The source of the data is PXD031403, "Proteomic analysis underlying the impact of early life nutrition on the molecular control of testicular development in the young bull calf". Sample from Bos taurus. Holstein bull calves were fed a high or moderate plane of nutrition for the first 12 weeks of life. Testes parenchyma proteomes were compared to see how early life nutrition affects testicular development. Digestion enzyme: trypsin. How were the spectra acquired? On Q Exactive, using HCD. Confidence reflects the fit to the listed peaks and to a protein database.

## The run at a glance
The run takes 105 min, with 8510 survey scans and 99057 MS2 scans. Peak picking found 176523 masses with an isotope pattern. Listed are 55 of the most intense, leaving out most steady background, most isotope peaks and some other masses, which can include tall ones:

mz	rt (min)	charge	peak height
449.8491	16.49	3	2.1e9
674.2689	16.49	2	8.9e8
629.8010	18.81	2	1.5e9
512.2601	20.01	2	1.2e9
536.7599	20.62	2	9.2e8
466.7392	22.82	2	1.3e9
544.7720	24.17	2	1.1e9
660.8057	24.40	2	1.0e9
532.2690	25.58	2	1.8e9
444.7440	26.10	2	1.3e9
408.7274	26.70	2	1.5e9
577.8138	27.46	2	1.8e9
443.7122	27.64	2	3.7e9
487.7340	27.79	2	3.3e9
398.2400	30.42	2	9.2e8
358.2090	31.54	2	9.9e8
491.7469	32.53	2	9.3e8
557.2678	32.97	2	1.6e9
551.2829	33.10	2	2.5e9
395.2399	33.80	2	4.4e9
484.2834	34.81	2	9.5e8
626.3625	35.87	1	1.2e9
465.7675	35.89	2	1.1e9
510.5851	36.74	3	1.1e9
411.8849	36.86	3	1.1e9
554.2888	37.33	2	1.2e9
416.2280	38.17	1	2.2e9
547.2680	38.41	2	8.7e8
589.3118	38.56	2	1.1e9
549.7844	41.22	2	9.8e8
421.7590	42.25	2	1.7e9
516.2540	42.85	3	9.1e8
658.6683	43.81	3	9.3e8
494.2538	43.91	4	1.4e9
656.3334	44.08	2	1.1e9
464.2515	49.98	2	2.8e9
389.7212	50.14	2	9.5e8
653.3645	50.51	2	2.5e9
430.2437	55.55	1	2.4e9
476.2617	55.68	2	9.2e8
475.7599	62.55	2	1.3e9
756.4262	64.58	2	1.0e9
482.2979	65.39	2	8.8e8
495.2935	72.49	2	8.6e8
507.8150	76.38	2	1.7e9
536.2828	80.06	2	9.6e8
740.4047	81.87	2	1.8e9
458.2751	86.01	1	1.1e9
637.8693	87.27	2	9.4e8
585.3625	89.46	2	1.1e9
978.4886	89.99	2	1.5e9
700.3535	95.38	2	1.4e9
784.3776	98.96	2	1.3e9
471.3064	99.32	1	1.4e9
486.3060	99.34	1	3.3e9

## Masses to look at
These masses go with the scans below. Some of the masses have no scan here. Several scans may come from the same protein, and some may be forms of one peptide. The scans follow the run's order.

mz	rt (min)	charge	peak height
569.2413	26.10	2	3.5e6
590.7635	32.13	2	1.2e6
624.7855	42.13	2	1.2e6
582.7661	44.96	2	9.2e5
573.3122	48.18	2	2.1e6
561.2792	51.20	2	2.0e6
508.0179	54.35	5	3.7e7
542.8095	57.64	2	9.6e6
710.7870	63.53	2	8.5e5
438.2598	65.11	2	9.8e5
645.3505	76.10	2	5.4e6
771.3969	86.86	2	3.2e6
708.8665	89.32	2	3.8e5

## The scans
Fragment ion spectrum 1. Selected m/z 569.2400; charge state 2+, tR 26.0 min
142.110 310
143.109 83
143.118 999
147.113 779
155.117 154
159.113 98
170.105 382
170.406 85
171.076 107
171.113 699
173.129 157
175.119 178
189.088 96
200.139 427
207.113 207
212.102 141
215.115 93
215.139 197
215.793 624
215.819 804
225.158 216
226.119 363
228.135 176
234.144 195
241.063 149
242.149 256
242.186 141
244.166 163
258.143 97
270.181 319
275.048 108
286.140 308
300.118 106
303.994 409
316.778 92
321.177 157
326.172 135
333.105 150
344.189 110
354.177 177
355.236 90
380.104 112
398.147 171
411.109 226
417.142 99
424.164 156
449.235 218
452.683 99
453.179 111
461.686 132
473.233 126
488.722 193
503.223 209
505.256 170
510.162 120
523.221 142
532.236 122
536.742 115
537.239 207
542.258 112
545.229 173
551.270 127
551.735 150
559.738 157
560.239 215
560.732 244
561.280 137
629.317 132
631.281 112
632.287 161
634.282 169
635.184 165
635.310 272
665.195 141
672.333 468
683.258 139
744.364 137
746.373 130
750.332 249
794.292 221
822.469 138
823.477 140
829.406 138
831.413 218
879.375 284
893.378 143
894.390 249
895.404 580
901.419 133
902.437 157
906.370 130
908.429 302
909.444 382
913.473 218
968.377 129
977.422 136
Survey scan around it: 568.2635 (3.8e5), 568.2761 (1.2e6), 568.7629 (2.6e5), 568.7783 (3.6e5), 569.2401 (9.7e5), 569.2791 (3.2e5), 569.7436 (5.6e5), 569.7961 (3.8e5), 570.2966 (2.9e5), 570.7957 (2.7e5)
Fragment matches: 147.113: y1 | 234.144: y2 | 321.177: y3 | 449.235: y5 | 635.310: y6 | 750.332: y7 | 879.375: y8 | 488.722: y9^2+ | 559.738: parent-18^2+ | 560.239: parent-18^2+ isotope
Rank 1: C[+57.0215]PEDWGASSK picked at isotope +1 90%
From: Mannose receptor C-type 1 (MRC1, A0ABI0P281)

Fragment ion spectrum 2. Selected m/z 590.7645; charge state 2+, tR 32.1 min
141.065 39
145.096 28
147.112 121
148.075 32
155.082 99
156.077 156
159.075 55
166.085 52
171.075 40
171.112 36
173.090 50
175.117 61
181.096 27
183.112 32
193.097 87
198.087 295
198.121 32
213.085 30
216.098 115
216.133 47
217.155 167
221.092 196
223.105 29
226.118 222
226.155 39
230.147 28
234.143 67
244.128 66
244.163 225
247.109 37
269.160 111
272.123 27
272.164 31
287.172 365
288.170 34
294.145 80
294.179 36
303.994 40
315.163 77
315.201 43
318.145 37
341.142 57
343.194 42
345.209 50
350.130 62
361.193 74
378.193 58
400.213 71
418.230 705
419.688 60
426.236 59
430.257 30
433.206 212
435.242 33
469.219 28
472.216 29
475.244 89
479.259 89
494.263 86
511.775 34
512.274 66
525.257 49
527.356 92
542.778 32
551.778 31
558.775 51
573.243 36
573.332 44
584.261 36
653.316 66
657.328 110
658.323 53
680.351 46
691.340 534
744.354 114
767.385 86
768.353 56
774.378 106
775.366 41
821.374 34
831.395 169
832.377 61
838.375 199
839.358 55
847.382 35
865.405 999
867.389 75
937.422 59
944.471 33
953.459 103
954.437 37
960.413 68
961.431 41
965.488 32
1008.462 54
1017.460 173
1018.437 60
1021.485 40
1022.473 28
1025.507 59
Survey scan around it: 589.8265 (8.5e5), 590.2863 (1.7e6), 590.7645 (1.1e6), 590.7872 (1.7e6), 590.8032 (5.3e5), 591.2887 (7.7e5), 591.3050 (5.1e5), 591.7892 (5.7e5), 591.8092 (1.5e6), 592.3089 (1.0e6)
Fragment matches: 147.112: y1 | 294.145: y2 | 494.263: y4 | 657.328: y5 | 744.354: y6 | 831.395: y7 | 1017.460: y9 | 221.092: b2 | 350.130: b3 | 230.147: y2-64 | 472.216: y8-17^2+ | 953.459: y9-64 | 193.097: a2
Rank 1: YGESSYSLM[+15.9949]K 90%
From: Mannose receptor C-type 1 (MRC1, A0ABI0P281)
Looks chimeric with: ATAVM[+15.9949]PDGQFK/2 at m/z 590.79, with 173.090: b2 | 244.128: b3 | 294.179: y2 | 479.259: y4 | 691.340: y6 | 838.375: y7

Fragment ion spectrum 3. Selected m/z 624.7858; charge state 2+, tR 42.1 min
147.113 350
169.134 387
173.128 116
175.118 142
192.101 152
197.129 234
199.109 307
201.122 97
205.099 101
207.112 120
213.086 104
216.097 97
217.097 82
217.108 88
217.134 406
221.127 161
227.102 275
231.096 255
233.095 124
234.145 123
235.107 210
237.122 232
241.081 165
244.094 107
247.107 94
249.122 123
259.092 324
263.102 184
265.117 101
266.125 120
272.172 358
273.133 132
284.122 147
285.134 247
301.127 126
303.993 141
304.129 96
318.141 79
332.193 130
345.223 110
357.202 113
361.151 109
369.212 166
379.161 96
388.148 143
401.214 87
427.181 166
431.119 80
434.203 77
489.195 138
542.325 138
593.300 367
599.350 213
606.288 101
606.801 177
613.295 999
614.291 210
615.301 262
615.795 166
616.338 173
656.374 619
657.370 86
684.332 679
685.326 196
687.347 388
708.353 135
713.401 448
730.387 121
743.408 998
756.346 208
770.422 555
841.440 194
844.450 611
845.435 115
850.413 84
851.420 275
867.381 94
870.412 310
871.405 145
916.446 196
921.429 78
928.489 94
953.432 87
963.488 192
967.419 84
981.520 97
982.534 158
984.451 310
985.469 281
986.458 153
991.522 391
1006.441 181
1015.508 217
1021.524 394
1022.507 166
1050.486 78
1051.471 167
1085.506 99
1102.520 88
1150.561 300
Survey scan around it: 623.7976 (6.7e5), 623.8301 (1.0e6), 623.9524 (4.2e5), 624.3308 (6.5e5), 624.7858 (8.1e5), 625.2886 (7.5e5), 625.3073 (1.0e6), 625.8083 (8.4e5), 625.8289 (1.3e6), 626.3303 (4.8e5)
Fragment matches: 175.118: y1 | 272.172: y2 | 401.214: y3 | 613.295: y5 | 684.332: y6 | 870.412: y7 | 984.451: y8 | 1085.506: y9 | 265.117: b2 | 379.161: b3 | 967.419: y8-17 | 247.107: b2-18 | 361.151: b3-18 | 237.122: a2
Rank 1: YTNWAPDEPR 99%
From: Mannose receptor C-type 1 (MRC1, A0ABI0P281)
Looks chimeric with: EEFTSGGPLGQK/2 at m/z 625.31, with 147.113: y1 | 259.092: b2 | 332.193: y3 | 599.350: y6 | 656.374: y7 | 743.408: y8 | 844.450: y9 | 991.522: y10

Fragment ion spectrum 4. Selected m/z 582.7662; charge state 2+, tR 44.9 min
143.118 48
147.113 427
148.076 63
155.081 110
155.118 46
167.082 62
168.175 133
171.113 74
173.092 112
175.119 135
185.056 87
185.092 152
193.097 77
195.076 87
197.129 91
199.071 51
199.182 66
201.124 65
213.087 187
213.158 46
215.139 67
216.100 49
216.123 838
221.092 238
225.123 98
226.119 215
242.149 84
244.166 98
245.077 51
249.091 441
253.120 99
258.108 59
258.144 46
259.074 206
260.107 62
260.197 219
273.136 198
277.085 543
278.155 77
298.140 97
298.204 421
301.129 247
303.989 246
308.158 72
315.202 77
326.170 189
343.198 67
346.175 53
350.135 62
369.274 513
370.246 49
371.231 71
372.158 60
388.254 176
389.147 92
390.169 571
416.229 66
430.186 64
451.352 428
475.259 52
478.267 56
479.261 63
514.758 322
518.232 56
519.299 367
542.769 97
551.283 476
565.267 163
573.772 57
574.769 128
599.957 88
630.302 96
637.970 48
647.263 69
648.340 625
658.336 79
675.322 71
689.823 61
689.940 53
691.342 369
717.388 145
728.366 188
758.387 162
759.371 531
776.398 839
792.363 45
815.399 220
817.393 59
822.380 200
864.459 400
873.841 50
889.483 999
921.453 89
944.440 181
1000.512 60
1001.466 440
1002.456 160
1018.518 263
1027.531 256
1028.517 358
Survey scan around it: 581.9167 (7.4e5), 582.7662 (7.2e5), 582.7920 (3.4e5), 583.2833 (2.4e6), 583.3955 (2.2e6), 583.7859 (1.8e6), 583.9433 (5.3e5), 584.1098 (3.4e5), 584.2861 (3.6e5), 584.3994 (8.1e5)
Compared with scan 2, the neutral mass is about 16.00 Da lighter. Recurring here: scan 2's b2, b3 and y1. Moved by the same mass: that scan's y2 to 278.155, y4 to 478.267, y6 to 728.366, y7 to 815.399, y9 to 1001.466.
Fragment matches: 147.113: y1 | 278.155: y2 | 478.267: y4 | 728.366: y6 | 815.399: y7 | 944.440: y8 | 1001.466: y9 | 221.092: b2 | 350.135: b3 | 193.097: a2
Rank 1: YGESSYSLMK 90%
From: Mannose receptor C-type 1 (MRC1, A0ABI0P281)
Looks chimeric with: M[+15.9949]ELQEMQLK/2 at m/z 583.28, with 260.197: y2 | 277.085: b2 | 388.254: y3 | 390.169: b3 | 518.232: b4 | 519.299: y4 | 648.340: y5 | 776.398: y6 | 889.483: y7

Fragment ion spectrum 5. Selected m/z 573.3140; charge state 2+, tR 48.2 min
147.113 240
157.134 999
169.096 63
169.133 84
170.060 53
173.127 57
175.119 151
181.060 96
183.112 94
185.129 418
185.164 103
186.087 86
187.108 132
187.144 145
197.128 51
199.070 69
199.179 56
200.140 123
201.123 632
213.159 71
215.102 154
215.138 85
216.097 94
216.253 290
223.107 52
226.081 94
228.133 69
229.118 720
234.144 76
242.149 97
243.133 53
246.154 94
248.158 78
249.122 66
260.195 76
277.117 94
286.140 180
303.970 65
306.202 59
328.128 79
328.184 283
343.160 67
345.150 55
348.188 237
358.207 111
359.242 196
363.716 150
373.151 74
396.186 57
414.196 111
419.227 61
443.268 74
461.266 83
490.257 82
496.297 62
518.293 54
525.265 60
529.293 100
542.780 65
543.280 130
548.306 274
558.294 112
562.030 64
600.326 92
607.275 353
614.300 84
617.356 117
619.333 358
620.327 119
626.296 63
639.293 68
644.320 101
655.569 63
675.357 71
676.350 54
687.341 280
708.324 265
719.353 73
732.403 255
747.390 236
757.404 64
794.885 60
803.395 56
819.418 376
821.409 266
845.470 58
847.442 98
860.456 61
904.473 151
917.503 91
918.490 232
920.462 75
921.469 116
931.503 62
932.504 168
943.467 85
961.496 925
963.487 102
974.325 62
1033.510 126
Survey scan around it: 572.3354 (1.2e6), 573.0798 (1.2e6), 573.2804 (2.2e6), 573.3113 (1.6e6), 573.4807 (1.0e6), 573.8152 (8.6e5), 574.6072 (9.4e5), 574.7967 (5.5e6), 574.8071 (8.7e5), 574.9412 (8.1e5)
Fragment matches: 147.113: y1 | 234.144: y2 | 348.188: y3 | 461.266: y4 | 548.306: y5 | 619.333: y6 | 847.442: y8 | 904.473: y9 | 961.496: y10 | 185.129: b2 | 242.149: b3 | 414.196: b5 | 443.268: y4-18 | 358.207: y7-17^2+ | 943.467: y10-18 | 396.186: b5-18 | 157.134: a2 | 228.133: int(LGG) | 286.140: int(GDL) | 343.160: int(LGGD)
Rank 1: ALGGDLASINSK 99%
From: Mannose receptor C-type 1 (MRC1, A0ABI0P281)

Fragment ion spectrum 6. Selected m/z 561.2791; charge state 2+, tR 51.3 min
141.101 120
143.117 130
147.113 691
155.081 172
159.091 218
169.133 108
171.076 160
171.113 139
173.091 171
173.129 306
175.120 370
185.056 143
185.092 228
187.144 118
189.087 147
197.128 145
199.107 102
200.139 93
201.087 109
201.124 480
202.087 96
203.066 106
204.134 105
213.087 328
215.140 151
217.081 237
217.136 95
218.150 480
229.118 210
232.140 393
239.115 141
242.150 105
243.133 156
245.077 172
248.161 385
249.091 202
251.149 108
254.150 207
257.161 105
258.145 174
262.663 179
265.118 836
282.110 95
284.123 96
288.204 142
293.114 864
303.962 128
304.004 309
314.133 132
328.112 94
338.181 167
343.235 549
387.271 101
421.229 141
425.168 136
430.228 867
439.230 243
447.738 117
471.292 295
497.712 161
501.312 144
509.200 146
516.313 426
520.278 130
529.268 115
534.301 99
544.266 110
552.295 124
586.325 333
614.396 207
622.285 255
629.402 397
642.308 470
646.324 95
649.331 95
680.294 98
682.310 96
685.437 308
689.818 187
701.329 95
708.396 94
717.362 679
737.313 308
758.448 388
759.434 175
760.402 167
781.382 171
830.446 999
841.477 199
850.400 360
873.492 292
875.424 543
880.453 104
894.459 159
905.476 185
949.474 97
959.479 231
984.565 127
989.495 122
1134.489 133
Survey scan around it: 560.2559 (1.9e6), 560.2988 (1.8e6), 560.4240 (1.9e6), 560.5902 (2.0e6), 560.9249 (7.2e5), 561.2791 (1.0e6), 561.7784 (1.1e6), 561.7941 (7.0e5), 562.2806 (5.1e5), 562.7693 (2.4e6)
Fragment matches: 175.120: y1 | 288.204: y2 | 387.271: y3 | 516.313: y4 | 629.402: y5 | 758.448: y6 | 905.476: y7 | 217.081: b2 | 841.477: y7-64 | 189.087: a2
Rank 1: TDM[+15.9949]ELEVLR 90%
From: Xaa-Pro dipeptidase (PEPD, A0AAA9U062)
Looks chimeric with: YEIMDGAPVK/2 at m/z 561.78, with 147.113: y1 | 293.114: b2 | 343.235: y3 | 471.292: y5 | 586.325: y6 | 717.362: y7 | 830.446: y8

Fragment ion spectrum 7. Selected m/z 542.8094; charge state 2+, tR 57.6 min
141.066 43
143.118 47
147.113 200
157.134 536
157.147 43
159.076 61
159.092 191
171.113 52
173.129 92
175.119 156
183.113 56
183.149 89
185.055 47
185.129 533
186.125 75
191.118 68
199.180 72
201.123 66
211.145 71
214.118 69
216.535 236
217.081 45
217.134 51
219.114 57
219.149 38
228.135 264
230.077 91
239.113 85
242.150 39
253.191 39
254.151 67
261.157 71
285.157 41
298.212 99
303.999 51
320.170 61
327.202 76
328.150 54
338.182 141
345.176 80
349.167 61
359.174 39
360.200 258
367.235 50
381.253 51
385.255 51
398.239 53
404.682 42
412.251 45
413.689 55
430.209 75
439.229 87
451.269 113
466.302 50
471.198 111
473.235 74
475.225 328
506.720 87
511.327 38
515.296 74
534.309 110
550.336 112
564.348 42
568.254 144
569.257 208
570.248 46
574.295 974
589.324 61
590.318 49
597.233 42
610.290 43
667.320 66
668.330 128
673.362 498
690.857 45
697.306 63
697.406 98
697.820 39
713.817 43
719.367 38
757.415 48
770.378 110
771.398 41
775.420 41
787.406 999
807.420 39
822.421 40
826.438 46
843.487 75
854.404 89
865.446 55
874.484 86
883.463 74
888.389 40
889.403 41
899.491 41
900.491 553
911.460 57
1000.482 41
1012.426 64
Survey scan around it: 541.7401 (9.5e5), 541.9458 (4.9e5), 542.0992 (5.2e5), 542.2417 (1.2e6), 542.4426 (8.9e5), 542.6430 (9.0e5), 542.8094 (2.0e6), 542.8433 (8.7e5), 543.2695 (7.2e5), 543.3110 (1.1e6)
Fragment matches: 175.119: y1 | 360.200: y3 | 475.225: y4 | 574.295: y5 | 673.362: y6 | 787.406: y7 | 900.491: y8 | 185.129: b2 | 298.212: b3 | 412.251: b4 | 511.327: b5 | 770.378: y7-17 | 883.463: y8-17 | 157.134: a2 | 186.125: int(NV-28) | 214.118: int(NV) | 228.135: int(LN) | 230.077: int(DN) | 327.202: int(LNV)
Rank 1: ALLNVVDNAR 99%
From: 5'-3' exonuclease PLD3 (PLD3, Q2KJJ8)

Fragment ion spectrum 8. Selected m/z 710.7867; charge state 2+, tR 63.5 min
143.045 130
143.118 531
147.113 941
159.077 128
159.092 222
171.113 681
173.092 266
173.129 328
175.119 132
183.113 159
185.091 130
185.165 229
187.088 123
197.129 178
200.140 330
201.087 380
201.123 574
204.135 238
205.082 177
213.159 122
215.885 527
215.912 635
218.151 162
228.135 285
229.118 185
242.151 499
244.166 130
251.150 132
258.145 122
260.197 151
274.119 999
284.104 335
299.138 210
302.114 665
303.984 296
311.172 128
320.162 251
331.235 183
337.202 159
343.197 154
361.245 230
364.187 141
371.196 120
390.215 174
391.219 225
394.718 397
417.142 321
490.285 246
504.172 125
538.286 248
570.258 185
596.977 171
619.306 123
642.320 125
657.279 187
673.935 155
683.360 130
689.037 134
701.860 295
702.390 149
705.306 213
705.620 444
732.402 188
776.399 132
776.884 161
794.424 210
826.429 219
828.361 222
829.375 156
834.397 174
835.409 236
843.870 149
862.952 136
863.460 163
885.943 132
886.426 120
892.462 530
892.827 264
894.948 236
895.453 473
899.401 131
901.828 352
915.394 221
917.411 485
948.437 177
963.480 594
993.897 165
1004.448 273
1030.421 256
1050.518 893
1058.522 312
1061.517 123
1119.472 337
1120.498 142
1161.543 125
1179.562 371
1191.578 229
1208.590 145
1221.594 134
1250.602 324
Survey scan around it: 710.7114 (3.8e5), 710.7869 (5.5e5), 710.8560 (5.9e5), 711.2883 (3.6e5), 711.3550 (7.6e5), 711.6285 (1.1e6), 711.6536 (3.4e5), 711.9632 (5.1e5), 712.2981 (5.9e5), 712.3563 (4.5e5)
Fragment matches: 205.082: y2 | 570.258: y5 | 657.279: y6 | 917.411: y8 | 1004.448: y9 | 1119.472: y10 | 302.114: b2 | 417.142: b3 | 504.172: b4 | 899.401: y8-18 | 284.104: b2-18 | 274.119: a2 | 159.092: imm W
Rank 1: DWDSPYSHDLDA 99%
From: 5'-3' exonuclease PLD3 (PLD3, Q2KJJ8)

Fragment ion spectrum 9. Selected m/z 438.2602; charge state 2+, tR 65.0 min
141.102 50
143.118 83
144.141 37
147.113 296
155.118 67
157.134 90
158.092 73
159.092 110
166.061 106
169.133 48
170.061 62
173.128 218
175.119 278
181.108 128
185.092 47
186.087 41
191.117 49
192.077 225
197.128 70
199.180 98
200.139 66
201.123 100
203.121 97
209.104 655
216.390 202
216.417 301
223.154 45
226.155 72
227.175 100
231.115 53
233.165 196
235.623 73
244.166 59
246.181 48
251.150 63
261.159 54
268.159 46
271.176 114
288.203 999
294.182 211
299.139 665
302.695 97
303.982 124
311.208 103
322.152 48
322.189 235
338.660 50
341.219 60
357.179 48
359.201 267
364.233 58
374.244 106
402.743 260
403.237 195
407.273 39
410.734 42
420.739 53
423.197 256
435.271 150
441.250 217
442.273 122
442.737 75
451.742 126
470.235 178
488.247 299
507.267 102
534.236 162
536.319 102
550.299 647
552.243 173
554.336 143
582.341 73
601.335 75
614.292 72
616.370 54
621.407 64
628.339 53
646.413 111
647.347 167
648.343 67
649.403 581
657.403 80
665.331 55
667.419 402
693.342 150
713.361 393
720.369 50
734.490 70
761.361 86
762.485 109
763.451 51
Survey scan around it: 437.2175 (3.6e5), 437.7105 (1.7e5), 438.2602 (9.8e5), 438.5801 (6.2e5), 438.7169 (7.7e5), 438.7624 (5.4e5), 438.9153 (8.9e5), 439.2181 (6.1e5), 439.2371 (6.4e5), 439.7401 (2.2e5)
Fragment matches: 147.113: y1 | 294.182: y2 | 441.250: y3 | 554.336: y4 | 667.419: y5 | 402.743: y6^2+ | 209.104: b2 | 322.189: b3 | 435.271: b4 | 582.341: b5 | 181.108: a2 | 364.233: int(HLI) | 374.244: int(LIF)
Rank 1: AHLIFFK 99%
From: Damage-control phosphatase ARMT1 (ARMT1, A3KMX8)

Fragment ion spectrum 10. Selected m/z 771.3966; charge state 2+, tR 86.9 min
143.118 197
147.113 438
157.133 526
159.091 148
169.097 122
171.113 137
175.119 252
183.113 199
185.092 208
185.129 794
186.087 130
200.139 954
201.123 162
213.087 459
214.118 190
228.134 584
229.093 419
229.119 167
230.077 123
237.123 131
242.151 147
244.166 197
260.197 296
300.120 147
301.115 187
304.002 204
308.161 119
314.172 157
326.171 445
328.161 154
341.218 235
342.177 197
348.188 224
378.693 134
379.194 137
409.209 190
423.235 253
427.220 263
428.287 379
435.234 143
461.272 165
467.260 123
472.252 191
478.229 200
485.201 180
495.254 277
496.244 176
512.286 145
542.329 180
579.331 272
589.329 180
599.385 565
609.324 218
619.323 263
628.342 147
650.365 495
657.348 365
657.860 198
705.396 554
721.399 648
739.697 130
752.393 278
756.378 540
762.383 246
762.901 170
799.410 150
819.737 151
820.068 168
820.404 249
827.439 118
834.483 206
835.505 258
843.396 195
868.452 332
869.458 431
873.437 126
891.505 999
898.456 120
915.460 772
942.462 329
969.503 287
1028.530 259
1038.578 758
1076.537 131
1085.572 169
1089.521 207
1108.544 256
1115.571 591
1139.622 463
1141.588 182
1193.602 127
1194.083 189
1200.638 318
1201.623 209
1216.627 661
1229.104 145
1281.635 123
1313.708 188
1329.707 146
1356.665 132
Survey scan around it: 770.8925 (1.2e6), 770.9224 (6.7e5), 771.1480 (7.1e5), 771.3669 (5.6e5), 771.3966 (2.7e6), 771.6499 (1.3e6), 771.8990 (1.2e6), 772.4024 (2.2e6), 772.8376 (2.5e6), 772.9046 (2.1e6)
Fragment matches: 147.113: y1 | 348.188: y3 | 461.272: y4 | 589.329: y5 | 752.393: y6 | 915.460: y7 | 1115.571: y9 | 1216.627: y10 | 1329.707: y11 | 213.087: b2 | 326.171: b3 | 427.220: b4 | 308.161: b3-18 | 409.209: b4-18 | 496.244: b5-18 | 609.324: b6-18 | 185.092: a2
Rank 1: DPLTSIYYQINSK 99%
From: Mannose receptor C-type 1 (MRC1, A0ABI0P281)
Looks chimeric with: ANDTTFGLAAGVFTR/2 at m/z 770.90, with 175.119: y1 | 186.087: b2 | 301.115: b3 | 423.235: y3 | 650.365: y6 | 721.399: y7 | 834.483: y8 | 891.505: y9 | 1038.578: y10 | 1139.622: y11

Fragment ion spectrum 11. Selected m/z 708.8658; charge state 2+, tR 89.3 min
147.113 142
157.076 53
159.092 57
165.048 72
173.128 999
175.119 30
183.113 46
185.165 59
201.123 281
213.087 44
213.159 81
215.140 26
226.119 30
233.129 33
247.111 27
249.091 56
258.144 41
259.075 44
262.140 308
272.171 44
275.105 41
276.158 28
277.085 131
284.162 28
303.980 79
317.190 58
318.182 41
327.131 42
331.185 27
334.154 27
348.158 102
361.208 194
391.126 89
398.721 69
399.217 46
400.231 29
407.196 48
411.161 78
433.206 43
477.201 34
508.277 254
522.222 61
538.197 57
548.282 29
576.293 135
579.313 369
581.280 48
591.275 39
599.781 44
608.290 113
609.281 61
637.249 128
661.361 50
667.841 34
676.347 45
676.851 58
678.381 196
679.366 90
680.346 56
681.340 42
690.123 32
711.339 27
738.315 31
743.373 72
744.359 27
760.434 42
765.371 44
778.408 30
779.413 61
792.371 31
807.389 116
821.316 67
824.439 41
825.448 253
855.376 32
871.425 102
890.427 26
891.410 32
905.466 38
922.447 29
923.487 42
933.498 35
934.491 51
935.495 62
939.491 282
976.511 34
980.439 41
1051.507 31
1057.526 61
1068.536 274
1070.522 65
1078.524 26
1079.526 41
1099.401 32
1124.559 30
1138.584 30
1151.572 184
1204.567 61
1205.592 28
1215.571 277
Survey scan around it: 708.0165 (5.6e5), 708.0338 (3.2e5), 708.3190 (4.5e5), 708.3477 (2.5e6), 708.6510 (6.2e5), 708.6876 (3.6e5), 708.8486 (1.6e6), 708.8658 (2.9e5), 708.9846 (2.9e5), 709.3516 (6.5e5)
Fragment matches: 175.119: y1 | 272.171: y2 | 400.231: y3 | 743.373: y6 | 871.425: y7 | 1204.567: y9 | 213.159: b2 | 185.165: a2 | 159.092: imm W
Rank 1: VLFWQDLDQPR 90%
From: Low-density lipoprotein receptor-related protein (LRP5, F1N1K8)
Looks chimeric with: TVM[+15.9949]ENFVAFVDK/2 at m/z 708.34, with 147.113: y1 | 201.123: b2 | 262.140: y2 | 348.158: b3 | 361.208: y3 | 477.201: b4 | 508.277: y4 | 579.313: y5 | 678.381: y6 | 738.315: b6 | 825.448: y7 | 939.491: y8 | 1068.536: y9 | 1215.571: y10

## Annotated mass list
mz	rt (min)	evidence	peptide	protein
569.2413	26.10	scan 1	C[+57.0215]PEDWGASSK picked at isotope +1	MRC1
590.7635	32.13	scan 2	YGESSYSLM[+15.9949]K	MRC1
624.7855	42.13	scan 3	YTNWAPDEPR	MRC1
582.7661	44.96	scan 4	YGESSYSLMK	MRC1
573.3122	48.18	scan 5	ALGGDLASINSK	MRC1
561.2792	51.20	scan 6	TDM[+15.9949]ELEVLR	PEPD
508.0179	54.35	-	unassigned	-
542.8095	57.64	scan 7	ALLNVVDNAR	PLD3
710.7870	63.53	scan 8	DWDSPYSHDLDA	PLD3
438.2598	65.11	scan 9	AHLIFFK	ARMT1
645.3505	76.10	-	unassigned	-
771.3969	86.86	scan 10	DPLTSIYYQINSK	MRC1
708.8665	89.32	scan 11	VLFWQDLDQPR	LRP5

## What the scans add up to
- Scans 1, 2, 3, 4, 5 and 10: 5 peptides of Mannose receptor C-type 1 (MRC1, A0ABI0P281). These scans cover residues 223-235, 646-655, 682-693, 1101-1110 and 1175-1184 of its 1455 residues.
- Scans 7 and 8: 2 peptides of 5'-3' exonuclease PLD3 (PLD3, Q2KJJ8). These scans cover residues 310-319 and 467-478 of its 490 residues.